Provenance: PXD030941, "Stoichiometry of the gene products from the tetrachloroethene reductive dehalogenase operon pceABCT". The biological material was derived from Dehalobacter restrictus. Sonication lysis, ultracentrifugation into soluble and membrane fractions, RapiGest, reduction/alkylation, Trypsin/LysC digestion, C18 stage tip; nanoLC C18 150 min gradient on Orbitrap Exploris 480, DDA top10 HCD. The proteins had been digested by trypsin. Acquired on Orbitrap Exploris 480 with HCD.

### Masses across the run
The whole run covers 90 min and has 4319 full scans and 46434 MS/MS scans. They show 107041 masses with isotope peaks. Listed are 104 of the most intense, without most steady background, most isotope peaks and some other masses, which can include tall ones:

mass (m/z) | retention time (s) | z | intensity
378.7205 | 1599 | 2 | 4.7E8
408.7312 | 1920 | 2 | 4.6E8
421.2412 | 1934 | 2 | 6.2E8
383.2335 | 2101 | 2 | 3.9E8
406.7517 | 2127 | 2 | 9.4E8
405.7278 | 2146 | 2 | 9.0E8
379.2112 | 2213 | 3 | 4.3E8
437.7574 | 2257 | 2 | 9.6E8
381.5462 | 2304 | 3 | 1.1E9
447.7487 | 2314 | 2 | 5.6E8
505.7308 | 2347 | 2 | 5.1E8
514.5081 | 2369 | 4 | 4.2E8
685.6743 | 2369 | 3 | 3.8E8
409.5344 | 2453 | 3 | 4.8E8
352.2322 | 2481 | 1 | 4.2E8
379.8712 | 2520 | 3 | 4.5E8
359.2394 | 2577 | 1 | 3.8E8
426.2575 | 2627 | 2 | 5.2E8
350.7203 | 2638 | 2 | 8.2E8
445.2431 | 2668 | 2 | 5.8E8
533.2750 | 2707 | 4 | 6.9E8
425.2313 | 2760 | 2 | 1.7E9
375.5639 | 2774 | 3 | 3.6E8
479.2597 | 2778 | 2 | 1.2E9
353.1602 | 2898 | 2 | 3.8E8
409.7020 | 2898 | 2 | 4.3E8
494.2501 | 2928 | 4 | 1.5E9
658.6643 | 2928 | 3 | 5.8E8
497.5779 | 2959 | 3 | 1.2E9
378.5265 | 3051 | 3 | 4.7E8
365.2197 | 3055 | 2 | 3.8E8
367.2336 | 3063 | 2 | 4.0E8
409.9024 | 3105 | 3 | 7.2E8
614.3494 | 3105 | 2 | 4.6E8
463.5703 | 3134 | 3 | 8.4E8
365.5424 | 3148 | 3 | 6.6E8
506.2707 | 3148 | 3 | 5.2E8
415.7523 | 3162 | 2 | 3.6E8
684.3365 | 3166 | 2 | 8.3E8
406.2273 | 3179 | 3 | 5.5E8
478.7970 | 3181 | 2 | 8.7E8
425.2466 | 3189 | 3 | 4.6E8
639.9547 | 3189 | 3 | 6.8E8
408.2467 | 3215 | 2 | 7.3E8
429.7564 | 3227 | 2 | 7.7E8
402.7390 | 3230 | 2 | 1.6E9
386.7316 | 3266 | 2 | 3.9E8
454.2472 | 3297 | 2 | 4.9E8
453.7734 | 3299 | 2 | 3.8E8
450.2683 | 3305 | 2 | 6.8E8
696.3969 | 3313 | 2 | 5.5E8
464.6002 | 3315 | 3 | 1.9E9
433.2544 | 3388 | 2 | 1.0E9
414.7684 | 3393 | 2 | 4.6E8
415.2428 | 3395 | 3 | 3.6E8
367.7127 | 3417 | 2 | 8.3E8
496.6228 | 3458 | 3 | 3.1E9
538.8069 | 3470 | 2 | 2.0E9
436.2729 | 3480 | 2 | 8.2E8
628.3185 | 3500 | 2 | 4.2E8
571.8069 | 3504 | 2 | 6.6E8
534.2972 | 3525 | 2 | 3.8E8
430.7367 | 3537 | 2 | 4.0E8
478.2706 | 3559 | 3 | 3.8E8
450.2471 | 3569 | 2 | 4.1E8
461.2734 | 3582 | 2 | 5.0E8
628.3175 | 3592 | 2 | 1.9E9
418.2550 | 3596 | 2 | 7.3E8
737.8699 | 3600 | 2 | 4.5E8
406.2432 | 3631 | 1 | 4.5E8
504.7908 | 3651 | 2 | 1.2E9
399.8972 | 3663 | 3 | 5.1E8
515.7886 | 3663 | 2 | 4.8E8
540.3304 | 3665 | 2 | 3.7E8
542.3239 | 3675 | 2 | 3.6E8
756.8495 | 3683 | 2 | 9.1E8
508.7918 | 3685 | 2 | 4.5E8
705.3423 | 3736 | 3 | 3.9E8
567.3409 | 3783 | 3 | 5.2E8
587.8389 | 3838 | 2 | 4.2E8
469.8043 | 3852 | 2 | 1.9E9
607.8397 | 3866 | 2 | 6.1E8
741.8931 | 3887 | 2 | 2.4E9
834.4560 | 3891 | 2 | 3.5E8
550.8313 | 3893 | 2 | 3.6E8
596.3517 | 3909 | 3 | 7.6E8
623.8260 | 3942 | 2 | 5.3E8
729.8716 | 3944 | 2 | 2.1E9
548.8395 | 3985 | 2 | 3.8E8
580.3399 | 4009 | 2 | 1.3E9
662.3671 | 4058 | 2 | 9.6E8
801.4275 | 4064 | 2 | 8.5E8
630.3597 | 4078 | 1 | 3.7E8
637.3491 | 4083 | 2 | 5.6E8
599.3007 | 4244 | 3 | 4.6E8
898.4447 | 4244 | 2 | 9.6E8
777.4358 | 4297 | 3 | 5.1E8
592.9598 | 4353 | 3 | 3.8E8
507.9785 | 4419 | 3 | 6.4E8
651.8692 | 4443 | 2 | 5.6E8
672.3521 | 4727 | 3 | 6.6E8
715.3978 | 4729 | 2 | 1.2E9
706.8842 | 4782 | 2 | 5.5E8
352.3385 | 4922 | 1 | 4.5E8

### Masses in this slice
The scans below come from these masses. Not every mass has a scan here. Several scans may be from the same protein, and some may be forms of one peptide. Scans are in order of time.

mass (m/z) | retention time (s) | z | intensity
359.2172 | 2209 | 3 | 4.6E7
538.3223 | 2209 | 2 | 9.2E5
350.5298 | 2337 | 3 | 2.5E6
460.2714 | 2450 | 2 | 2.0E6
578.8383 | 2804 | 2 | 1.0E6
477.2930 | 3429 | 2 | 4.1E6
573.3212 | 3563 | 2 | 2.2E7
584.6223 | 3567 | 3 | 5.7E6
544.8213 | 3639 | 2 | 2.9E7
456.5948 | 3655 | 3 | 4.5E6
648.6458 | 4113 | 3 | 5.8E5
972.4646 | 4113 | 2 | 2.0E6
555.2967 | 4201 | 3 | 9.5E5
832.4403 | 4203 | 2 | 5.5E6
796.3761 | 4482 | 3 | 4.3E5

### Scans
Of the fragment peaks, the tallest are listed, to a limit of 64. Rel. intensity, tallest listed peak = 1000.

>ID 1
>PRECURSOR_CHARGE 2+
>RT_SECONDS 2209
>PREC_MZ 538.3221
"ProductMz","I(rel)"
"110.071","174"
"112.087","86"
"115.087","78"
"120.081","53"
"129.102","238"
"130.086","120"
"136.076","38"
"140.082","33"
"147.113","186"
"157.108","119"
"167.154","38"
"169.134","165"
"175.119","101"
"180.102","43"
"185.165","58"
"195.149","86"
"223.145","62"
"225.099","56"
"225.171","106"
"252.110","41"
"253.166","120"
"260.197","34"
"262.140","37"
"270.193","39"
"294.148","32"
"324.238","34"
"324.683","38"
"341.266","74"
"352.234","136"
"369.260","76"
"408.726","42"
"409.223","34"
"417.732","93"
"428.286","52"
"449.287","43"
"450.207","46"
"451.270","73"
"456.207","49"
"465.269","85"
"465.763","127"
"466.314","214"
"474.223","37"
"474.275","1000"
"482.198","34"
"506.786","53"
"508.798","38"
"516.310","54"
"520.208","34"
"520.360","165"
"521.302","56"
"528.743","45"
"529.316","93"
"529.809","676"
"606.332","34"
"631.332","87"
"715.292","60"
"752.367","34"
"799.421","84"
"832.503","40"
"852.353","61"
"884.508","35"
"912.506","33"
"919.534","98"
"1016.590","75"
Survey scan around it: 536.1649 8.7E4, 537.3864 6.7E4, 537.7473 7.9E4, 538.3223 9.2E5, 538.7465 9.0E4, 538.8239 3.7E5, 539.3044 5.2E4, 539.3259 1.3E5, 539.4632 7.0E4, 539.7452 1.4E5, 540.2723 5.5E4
Identified fragments:
  147.113 y1 +K
  260.197 y2 +I
  428.286 y4 +PA
  832.503 y7 +TFR
  919.534 y8 +S
  324.683 b5^2
  408.726 b7^2 +PA
  465.269 b8^2 +I
  129.102 y1-H2O
  130.086 y1-NH3
  451.270 y8-H2O^2
  631.332 b5-NH3
  799.421 b7-NH3
  912.506 b8-NH3
  529.316 precursor-H2O^2
  529.809 precursor-NH3^2
  112.087 Imm-R-NH3
  120.081 Imm-F
Candidate peptides: {"RSTFRPAIK": 0.99}
Protein: Phosphoribosylformylglycinamidine synthase (GQ588_13925, A0A857DLQ6)

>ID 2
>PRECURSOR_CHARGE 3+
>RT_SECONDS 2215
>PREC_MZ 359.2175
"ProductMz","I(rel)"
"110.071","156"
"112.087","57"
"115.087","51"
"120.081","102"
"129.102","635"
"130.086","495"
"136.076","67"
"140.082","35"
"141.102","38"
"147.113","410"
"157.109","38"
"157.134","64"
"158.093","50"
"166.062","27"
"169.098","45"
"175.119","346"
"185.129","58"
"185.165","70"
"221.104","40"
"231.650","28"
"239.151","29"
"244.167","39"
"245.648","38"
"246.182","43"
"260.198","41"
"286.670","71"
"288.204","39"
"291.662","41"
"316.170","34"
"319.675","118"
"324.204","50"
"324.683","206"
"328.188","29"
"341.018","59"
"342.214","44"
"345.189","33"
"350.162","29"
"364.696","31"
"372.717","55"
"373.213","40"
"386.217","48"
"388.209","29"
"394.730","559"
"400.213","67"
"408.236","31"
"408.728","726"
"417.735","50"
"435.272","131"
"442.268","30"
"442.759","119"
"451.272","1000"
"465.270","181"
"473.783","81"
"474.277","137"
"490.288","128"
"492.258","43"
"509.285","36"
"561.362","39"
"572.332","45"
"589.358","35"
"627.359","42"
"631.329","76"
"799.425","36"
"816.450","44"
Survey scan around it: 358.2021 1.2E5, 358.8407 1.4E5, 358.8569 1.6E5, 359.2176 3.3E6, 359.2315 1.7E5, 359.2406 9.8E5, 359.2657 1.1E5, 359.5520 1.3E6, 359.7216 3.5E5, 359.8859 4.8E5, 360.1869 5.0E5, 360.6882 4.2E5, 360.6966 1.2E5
The same neutral mass as scan 1, in a different charge state and at about the same time. Recurring here: scan 1's b5^2, b7^2, b8^2, y1 and y2.
Identified fragments:
  147.113 y1 +K
  260.198 y2 +I
  345.189 b3 +RST
  492.258 b4 +F
  324.683 b5^2 +R
  373.213 b6^2 +P
  816.450 b7 +A
  408.728 b7^2
  465.270 b8^2 +I
  129.102 y1-H2O
  130.086 y1-NH3
  451.272 y8-H2O^2
  631.329 b5-NH3
  316.170 b5-NH3^2
  364.696 b6-NH3^2
  799.425 b7-NH3
  400.213 b7-NH3^2
  141.102 int PA-CO
  157.134 int AI-CO
  169.098 int PA
  185.129 int AI
  112.087 Imm-R-NH3
  120.081 Imm-F
Candidate peptides: {"RSTFRPAIK": 0.99}
Protein: Phosphoribosylformylglycinamidine synthase (GQ588_13925, A0A857DLQ6)

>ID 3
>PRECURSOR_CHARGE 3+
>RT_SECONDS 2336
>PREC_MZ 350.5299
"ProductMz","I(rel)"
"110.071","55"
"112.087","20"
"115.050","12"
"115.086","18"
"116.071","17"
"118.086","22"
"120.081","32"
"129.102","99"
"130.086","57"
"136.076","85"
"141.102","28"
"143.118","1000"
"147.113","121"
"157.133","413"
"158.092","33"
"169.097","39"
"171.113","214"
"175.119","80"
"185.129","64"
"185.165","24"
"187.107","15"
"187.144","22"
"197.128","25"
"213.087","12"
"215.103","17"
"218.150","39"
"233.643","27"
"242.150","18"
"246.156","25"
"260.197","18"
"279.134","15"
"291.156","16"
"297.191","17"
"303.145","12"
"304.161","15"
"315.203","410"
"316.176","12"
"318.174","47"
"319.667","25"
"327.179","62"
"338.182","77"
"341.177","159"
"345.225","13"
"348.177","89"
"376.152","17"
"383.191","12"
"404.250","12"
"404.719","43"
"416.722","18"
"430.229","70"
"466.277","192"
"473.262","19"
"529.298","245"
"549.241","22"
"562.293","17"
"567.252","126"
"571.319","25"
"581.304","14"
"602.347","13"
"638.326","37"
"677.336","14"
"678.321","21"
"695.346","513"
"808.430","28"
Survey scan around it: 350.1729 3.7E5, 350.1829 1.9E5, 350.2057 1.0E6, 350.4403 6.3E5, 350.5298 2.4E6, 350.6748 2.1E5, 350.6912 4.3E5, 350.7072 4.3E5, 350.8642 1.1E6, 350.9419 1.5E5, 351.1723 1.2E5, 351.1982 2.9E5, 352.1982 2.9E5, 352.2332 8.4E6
Identified fragments:
  147.113 y1 +K
  466.277 y3 +YR
  233.643 y3^2
  581.304 y4 +D
  291.156 y4^2
  638.326 y5 +G
  319.667 y5^2
  695.346 y6 +G
  348.177 y6^2
  808.430 y7 +I
  404.719 y7^2
  171.113 b2 +AV
  242.150 b3 +A
  129.102 y1-H2O
  130.086 y1-NH3
  677.336 y6-H2O
  678.321 y6-NH3
  143.118 a2
  115.050 int GG
  157.133 int AI-CO
  185.129 int AI
  112.087 Imm-R-NH3
  136.076 Imm-Y
Candidate peptides: {"AVAIGGDYRK": 0.99}
Protein: Phosphoribosylformylglycinamidine synthase (GQ588_13925, A0A857DLQ6)

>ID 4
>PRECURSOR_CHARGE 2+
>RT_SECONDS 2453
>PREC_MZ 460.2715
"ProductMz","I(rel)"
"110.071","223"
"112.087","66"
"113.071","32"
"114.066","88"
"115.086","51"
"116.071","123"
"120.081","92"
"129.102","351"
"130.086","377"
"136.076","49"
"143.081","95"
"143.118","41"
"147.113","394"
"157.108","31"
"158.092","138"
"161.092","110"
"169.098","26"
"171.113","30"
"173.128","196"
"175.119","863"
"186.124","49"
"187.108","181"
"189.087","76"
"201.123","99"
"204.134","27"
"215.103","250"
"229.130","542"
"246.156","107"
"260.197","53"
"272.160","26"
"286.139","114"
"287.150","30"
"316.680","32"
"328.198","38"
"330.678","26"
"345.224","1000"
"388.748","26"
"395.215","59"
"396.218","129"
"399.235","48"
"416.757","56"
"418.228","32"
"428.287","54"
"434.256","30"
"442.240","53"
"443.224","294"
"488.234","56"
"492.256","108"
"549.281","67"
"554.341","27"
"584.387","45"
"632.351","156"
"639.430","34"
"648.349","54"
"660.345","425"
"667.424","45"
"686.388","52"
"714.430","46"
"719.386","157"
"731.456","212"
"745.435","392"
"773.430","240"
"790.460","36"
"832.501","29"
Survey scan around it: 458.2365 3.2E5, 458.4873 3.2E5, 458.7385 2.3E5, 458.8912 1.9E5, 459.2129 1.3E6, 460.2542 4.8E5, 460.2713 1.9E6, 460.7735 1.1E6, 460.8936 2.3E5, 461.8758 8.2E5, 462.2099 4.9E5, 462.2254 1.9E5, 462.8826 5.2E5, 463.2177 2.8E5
Compared with scan 1, this peptide measures about 156.10 Da lighter. Shared peaks include that scan's y1, y2, y4 and y7. Shifted by that mass, divided by the ion's charge: that scan's b7^2 to 330.678 (b6^2 here).
Identified fragments:
  147.113 y1 +K
  260.197 y2 +I
  428.287 y4 +PA
  584.387 y5 +R
  731.456 y6 +F
  832.501 y7 +T
  416.757 y7^2
  189.087 b2 +ST
  492.256 b4 +FR
  660.345 b6 +PA
  330.678 b6^2
  773.430 b7 +I
  129.102 y1-H2O
  130.086 y1-NH3
  714.430 y6-NH3
  161.092 a2
  632.351 a6
  745.435 a7
  112.087 Imm-R-NH3
  120.081 Imm-F
Candidate peptides: {"STFRPAIK": 0.99}
Protein: Phosphoribosylformylglycinamidine synthase (GQ588_13925, A0A857DLQ6)

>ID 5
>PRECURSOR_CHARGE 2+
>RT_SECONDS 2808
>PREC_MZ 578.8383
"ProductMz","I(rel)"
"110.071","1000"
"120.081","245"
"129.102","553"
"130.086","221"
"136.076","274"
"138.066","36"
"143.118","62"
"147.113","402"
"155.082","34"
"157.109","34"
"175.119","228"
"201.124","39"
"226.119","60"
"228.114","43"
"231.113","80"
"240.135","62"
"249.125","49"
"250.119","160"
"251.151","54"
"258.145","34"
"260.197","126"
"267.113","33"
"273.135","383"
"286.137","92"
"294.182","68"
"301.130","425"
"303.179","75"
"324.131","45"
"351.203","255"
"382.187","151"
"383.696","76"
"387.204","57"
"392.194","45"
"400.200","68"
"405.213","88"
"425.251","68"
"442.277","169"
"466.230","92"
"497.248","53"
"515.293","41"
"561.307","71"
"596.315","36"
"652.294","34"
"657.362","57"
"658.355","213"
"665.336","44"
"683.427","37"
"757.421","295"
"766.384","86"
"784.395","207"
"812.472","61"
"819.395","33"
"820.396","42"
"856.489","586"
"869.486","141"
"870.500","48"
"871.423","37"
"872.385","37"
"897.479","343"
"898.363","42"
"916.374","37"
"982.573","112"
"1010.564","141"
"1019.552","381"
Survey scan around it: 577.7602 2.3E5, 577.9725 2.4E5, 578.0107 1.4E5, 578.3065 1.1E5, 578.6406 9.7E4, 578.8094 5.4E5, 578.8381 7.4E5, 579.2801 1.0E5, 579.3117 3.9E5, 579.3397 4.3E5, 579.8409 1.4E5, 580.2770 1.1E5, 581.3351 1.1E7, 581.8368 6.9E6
Identified fragments:
  147.113 y1 +K
  260.197 y2 +I
  497.248 b4
  596.315 b5 +V
  784.395 b7 +ST
  897.479 b8 +L
  1010.564 b9 +I
  129.102 y1-H2O
  130.086 y1-NH3
  665.336 b6-H2O
  766.384 b7-H2O
  383.696 b7-H2O^2
  869.486 a8
  982.573 a9
Candidate peptides: {"RNPEVSTLIK": 0.99}
Protein: Phosphoribosylformylglycinamidine synthase (GQ588_13925, A0A857DLQ6)

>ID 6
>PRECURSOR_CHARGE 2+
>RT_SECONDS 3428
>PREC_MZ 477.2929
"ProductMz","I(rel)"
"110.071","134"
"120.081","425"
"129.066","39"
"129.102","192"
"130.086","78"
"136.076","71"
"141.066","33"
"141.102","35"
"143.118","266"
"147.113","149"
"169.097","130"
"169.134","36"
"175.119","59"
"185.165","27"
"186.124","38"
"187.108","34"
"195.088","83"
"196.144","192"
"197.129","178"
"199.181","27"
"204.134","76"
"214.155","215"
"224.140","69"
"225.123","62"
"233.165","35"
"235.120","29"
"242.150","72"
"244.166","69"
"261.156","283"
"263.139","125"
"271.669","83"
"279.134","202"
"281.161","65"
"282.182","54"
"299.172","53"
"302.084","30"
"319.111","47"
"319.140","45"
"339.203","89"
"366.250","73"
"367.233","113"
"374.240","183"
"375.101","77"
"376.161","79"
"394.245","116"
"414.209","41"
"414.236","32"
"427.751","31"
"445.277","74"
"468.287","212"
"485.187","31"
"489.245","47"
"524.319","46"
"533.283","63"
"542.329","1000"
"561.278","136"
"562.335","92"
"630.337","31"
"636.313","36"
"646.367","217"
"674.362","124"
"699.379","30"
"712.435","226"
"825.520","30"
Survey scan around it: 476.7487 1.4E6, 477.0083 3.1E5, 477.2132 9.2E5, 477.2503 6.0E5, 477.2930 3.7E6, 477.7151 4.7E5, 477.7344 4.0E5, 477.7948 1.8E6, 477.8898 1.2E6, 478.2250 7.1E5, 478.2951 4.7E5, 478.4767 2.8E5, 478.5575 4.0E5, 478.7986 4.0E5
Identified fragments:
  147.113 y1 +K
  204.134 y2 +G
  261.156 y3 +G
  374.240 y4 +I
  445.277 y5 +A
  542.329 y6 +P
  271.669 y6^2
  712.435 y8 +GI
  825.520 y9 +L
  242.150 b2 +QL
  299.172 b3 +G
  129.102 y1-H2O
  130.086 y1-NH3
  186.124 y2-H2O
  187.108 y2-NH3
  224.140 b2-H2O
  225.123 b2-NH3
  281.161 b3-H2O
  394.245 b4-H2O
  562.335 b6-H2O
  214.155 a2
  468.287 precursor-H2O^2
  141.102 int PA-CO
  169.097 int PA
  282.182 int IPA
  339.203 int GIPA
Candidate peptides: {"QLGIPAIGGK": 0.99}
Protein: Phosphoribosylformylglycinamidine synthase (GQ588_13925, A0A857DLQ6)

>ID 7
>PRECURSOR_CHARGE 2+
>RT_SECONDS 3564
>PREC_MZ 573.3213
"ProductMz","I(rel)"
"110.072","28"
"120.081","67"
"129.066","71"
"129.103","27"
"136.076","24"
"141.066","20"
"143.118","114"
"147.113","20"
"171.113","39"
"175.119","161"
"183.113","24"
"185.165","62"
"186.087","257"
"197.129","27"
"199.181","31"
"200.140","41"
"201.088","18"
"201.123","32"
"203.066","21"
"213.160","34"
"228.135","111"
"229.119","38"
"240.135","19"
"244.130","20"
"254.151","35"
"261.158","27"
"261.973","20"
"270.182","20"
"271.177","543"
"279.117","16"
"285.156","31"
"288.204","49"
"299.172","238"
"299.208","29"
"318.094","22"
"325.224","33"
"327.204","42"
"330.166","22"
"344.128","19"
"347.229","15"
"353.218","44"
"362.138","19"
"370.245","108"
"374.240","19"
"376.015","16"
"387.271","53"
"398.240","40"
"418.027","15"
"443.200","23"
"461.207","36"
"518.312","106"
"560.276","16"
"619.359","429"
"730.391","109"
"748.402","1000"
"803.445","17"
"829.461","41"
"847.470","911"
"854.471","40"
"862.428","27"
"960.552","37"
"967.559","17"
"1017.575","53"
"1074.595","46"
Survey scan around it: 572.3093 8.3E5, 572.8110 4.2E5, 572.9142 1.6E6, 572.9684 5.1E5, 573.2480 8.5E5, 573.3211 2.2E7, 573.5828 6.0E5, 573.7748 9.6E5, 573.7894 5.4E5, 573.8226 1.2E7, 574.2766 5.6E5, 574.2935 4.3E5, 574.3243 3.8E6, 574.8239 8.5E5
Identified fragments:
  175.119 y1 +R
  288.204 y2 +I
  387.271 y3 +V
  518.312 y4 +M
  619.359 y5 +T
  748.402 y6 +E
  847.470 y7 +V
  960.552 y8 +L
  1017.575 y9 +G
  1074.595 y10 +G
  129.066 b2 +AG
  186.087 b3 +G
  299.172 b4 +L
  398.240 b5 +V
  271.177 y2-NH3
  370.245 y3-NH3
  730.391 y6-H2O
  829.461 y7-H2O
  143.118 int GL-CO
  171.113 int GL
  185.165 int LV-CO
  201.123 int VE-CO
  213.160 int LV
  228.135 int GGL
  229.119 int VE
  270.182 int GLV
  327.204 int GGLV
  330.166 int VET
  344.128 int ETM-H2O
  362.138 int ETM
  461.207 int VETM
Candidate peptides: {"AGGLVETMVIR": 0.99}
Protein: Phosphoribosylformylglycinamidine synthase (GQ588_13925, A0A857DLQ6)

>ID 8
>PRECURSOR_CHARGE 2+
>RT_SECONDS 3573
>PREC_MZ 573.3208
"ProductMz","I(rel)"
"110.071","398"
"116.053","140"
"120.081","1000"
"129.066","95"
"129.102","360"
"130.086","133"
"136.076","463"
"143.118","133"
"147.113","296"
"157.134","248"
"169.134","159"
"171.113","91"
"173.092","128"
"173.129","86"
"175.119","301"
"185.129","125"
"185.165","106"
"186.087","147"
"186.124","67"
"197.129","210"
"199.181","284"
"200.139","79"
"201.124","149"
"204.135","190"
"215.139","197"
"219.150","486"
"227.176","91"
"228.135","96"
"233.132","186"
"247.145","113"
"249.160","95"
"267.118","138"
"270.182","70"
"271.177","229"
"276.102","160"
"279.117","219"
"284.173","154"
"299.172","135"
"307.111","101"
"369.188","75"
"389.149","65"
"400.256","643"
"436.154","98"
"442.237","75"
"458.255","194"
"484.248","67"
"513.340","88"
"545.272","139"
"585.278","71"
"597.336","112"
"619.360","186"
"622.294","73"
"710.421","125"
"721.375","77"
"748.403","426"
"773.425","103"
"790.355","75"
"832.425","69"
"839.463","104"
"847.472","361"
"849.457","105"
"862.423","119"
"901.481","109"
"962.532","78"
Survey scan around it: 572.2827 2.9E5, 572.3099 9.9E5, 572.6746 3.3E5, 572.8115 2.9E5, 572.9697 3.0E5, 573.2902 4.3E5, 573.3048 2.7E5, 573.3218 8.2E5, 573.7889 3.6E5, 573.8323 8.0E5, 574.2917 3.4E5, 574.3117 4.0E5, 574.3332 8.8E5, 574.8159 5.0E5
Same precursor as scan 7 and at about the same time. The peaks in common include scan 7's b2, b3, b4, y1, y5, y6 and y7.
Identified fragments:
  175.119 y1 +R
  619.360 y5
  748.403 y6 +E
  847.472 y7 +V
  129.066 b2 +AG
  186.087 b3 +G
  299.172 b4 +L
  271.177 y2-NH3
Candidate peptides: {"AGGLVETMVIR": 0.99}
Protein: Phosphoribosylformylglycinamidine synthase (GQ588_13925, A0A857DLQ6)

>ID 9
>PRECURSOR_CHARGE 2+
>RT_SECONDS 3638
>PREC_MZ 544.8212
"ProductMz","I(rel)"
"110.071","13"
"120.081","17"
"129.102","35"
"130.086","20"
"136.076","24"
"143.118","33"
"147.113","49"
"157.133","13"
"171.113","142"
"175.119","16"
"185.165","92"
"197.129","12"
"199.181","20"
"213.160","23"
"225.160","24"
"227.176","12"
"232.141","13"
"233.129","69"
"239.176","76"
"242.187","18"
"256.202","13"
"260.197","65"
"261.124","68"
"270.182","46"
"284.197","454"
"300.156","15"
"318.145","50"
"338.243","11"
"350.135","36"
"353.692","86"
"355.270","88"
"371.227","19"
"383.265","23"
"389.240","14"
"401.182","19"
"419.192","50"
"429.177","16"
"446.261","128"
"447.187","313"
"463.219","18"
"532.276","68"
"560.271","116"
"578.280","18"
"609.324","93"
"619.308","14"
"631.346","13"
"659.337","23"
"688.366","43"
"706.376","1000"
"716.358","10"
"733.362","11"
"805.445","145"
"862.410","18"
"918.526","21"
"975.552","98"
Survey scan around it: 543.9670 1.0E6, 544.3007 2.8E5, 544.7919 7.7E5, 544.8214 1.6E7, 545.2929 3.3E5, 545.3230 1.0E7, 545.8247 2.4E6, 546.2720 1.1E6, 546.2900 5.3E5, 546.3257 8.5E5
Identified fragments:
  147.113 y1 +K
  260.197 y2 +I
  389.240 y3 +E
  446.261 y4 +G
  609.324 y5 +Y
  706.376 y6 +P
  353.692 y6^2
  805.445 y7 +V
  918.526 y8 +L
  975.552 y9 +G
  171.113 b2 +LG
  284.197 b3 +L
  383.265 b4 +V
  129.102 y1-H2O
  130.086 y1-NH3
  242.187 y2-H2O
  371.227 y3-H2O
  688.366 y6-H2O
  143.118 a2
  256.202 a3
  355.270 a4
  185.165 int LV-CO
  197.129 int VP
  213.160 int LV
  233.129 int PY-CO
  261.124 int PY
  270.182 int GLV
  300.156 int GEI
  318.145 int PYG
  350.135 int YGE
  447.187 int PYGE
  463.219 int YGEI
  560.271 int PYGEI
  136.076 Imm-Y
Candidate peptides: {"LGLVPYGEIK": 0.99}
Protein: Phosphoribosylformylglycinamidine synthase (GQ588_13925, A0A857DLQ6)

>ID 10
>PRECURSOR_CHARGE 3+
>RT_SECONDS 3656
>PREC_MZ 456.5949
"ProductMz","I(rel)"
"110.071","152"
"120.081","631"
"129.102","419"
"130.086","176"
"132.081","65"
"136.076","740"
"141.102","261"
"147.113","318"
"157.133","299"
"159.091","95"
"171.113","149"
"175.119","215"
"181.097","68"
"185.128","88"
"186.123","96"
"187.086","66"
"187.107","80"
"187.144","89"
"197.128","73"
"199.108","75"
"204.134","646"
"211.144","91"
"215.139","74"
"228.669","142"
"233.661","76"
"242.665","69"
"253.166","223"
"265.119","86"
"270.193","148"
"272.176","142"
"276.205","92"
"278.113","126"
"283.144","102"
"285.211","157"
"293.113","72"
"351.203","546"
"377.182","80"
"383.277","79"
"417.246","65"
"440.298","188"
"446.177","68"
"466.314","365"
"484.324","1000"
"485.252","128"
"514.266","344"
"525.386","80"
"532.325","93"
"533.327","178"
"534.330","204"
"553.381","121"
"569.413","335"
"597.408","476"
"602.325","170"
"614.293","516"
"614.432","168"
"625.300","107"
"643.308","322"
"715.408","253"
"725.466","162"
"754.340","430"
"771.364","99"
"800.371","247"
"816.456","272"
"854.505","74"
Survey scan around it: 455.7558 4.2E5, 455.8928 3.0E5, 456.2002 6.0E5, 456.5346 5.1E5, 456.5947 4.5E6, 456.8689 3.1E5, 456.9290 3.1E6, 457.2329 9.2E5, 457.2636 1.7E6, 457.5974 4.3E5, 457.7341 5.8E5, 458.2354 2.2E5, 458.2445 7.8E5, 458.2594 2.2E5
Identified fragments:
  147.113 y1 +K
  204.134 y2 +G
  351.203 y3 +F
  514.266 y4 +Y
  643.308 y5 +E
  771.364 y6 +Q
  270.193 b2 +IR
  383.277 b3 +L
  484.324 b4 +T
  242.665 b4^2
  597.408 b5 +L
  725.466 b6 +Q
  854.505 b7 +E
  129.102 y1-H2O
  130.086 y1-NH3
  186.123 y2-H2O
  187.107 y2-NH3
  625.300 y5-H2O
  754.340 y6-NH3
  377.182 y6-H2O^2
  253.166 b2-NH3
  466.314 b4-H2O
  233.661 b4-H2O^2
  602.325 b10-H2O^2
  569.413 a5
  187.144 int LT-CO
  197.128 int LT-H2O
  215.139 int LT
  265.119 int EY-CO
  293.113 int EY
  120.081 Imm-F
  136.076 Imm-Y
Candidate peptides: {"IRLTLQEYFGK": 0.99}
Protein: Phosphoribosylformylglycinamidine synthase (GQ588_13925, A0A857DLQ6)

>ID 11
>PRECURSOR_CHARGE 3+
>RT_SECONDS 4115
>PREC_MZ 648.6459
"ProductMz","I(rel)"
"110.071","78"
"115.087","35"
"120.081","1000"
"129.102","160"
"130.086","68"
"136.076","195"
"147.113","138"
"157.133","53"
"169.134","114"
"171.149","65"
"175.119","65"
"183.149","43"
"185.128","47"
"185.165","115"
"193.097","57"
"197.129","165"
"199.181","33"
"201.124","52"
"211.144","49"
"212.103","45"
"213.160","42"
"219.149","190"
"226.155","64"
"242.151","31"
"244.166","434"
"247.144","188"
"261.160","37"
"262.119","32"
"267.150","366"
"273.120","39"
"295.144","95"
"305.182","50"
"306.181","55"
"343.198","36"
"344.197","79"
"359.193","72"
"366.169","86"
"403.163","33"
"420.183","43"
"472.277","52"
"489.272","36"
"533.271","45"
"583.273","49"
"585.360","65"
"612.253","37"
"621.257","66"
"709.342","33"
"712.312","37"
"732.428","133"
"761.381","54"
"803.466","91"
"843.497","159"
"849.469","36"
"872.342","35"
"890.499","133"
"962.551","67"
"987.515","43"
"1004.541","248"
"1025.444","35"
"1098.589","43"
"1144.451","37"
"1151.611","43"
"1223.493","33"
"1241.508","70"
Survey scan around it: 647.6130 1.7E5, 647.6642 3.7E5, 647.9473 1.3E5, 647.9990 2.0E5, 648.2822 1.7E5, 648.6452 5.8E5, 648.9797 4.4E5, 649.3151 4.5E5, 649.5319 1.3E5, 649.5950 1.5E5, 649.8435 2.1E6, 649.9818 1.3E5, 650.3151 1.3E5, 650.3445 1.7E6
Identified fragments:
  147.113 y1 +K
  305.182 y3 +SA
  583.273 y5 +YD
  712.312 y6 +E
  872.342 y7 +C[Carbamidomethyl]
  1144.451 y10 +GTN
  1241.508 y11 +P
  621.257 y11^2
  247.144 b2 +VF
  129.102 y1-H2O
  130.086 y1-NH3
  201.124 y2-NH3
  1223.493 y11-H2O
  612.253 y11-H2O^2
  219.149 a2
  273.120 int GTN
  344.197 int PVF
  120.081 Imm-F
  136.076 Imm-Y
Candidate peptides: {"VFIPVFPGTNC[Carbamidomethyl]EYDSAK": 0.99}
Protein: Phosphoribosylformylglycinamidine synthase (GQ588_13925, A0A857DLQ6)

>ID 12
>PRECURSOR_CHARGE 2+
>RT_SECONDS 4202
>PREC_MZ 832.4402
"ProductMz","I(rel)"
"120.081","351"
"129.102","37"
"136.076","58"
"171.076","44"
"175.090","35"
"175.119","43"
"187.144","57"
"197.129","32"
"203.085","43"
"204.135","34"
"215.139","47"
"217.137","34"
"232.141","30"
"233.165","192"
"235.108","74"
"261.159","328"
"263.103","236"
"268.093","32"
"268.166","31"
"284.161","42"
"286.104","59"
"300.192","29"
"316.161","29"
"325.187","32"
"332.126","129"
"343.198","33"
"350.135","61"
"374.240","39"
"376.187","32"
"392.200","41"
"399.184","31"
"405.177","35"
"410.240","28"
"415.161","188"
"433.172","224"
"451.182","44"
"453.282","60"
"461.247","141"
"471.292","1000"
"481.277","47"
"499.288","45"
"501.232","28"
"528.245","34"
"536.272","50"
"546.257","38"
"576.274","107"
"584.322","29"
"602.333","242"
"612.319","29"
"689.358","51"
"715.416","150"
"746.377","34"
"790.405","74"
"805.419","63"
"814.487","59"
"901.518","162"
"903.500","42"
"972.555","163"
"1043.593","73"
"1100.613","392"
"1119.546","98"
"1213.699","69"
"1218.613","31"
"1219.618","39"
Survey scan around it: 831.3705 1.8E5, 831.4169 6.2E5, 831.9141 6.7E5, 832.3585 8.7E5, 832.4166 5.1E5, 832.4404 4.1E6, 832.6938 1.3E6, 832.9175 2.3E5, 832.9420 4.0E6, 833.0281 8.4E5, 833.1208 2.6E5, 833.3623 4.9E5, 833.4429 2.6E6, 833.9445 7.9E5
Identified fragments:
  204.135 y2 +GK
  261.159 y3 +G
  374.240 y4 +L
  471.292 y5 +P
  602.333 y6 +M
  715.416 y7 +L
  814.487 y8 +V
  901.518 y9 +S
  972.555 y10 +A
  1043.593 y11 +A
  1100.613 y12 +G
  1213.699 y13 +I
  263.103 b2 +FD
  350.135 b3 +S
  451.182 b4 +T
  129.102 y1-H2O
  332.126 b3-H2O
  433.172 b4-H2O
  546.257 b5-H2O
  235.108 a2
  187.144 int TI-CO
  197.129 int TI-H2O
  215.139 int TI
  268.166 int PLG
  300.192 int SVL
  325.187 int PLGG
  343.198 int TIGA
  120.081 Imm-F
Candidate peptides: {"FDSTIGAASVLMPLGGK": 0.99}
Protein: Phosphoribosylformylglycinamidine synthase (GQ588_13925, A0A857DLQ6)

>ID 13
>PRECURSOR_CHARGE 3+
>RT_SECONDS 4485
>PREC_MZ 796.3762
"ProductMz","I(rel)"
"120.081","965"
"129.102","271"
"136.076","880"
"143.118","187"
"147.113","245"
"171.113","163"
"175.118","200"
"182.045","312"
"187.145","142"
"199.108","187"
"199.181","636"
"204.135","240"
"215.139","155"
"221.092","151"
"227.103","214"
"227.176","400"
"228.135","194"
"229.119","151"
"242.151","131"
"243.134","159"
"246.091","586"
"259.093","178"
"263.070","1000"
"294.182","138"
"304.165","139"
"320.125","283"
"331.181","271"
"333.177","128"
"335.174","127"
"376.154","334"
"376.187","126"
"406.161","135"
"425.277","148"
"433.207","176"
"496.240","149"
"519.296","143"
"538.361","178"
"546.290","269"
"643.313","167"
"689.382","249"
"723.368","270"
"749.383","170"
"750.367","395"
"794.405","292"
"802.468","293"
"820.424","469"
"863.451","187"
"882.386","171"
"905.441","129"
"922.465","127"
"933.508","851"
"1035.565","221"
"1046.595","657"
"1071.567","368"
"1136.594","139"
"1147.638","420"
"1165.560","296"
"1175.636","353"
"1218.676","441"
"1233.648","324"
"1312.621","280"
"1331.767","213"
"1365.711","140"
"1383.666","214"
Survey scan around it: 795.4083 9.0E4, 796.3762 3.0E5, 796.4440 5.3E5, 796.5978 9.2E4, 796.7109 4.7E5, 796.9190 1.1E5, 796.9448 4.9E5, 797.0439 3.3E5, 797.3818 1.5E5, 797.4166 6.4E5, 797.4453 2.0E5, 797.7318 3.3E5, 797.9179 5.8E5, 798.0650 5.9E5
Identified fragments:
  175.118 y1 +R
  750.367 y6
  863.451 y7 +I
  1165.560 y10 +GNM
  1312.621 y11 +F
  1383.666 y12 +A
  246.091 b3 +MGG
  120.081 Imm-F
Candidate peptides: {"MGGIAGAVSEMAFGNMIGFHFSR": 0.90}
Protein: Phosphoribosylformylglycinamidine synthase (GQ588_13925, A0A857DLQ6)

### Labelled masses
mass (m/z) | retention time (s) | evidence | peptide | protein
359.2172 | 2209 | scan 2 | RSTFRPAIK | Phosphoribosylformylglycinamidine synthase (A0A857DLQ6)
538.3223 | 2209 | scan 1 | RSTFRPAIK | Phosphoribosylformylglycinamidine synthase (A0A857DLQ6)
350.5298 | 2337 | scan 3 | AVAIGGDYRK | Phosphoribosylformylglycinamidine synthase (A0A857DLQ6)
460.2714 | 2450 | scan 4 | STFRPAIK | Phosphoribosylformylglycinamidine synthase (A0A857DLQ6)
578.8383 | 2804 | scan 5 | RNPEVSTLIK | Phosphoribosylformylglycinamidine synthase (A0A857DLQ6)
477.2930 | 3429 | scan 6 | QLGIPAIGGK | Phosphoribosylformylglycinamidine synthase (A0A857DLQ6)
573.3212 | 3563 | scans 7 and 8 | AGGLVETMVIR | Phosphoribosylformylglycinamidine synthase (A0A857DLQ6)
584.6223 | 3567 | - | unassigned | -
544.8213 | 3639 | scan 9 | LGLVPYGEIK | Phosphoribosylformylglycinamidine synthase (A0A857DLQ6)
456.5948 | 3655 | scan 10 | IRLTLQEYFGK | Phosphoribosylformylglycinamidine synthase (A0A857DLQ6)
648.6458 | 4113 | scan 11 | VFIPVFPGTNC[Carbamidomethyl]EYDSAK | Phosphoribosylformylglycinamidine synthase (A0A857DLQ6)
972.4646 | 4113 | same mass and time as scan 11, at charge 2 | VFIPVFPGTNC[Carbamidomethyl]EYDSAK | Phosphoribosylformylglycinamidine synthase (A0A857DLQ6)
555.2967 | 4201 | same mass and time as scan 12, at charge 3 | FDSTIGAASVLMPLGGK | Phosphoribosylformylglycinamidine synthase (A0A857DLQ6)
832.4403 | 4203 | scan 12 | FDSTIGAASVLMPLGGK | Phosphoribosylformylglycinamidine synthase (A0A857DLQ6)
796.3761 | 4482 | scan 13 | MGGIAGAVSEMAFGNMIGFHFSR | Phosphoribosylformylglycinamidine synthase (A0A857DLQ6)

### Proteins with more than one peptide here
- Scans 1, 2, 3, 4, 5, 6, 7, 8, 9, 10, 11, 12 and 13: 11 peptides of Phosphoribosylformylglycinamidine synthase (GQ588_13925, A0A857DLQ6). These scans cover residues 499-508, 669-685, 739-759, 782-791, 874-896, 987-995, 1001-1017, 1022-1032 and 1112-1121 of its 1262 residues.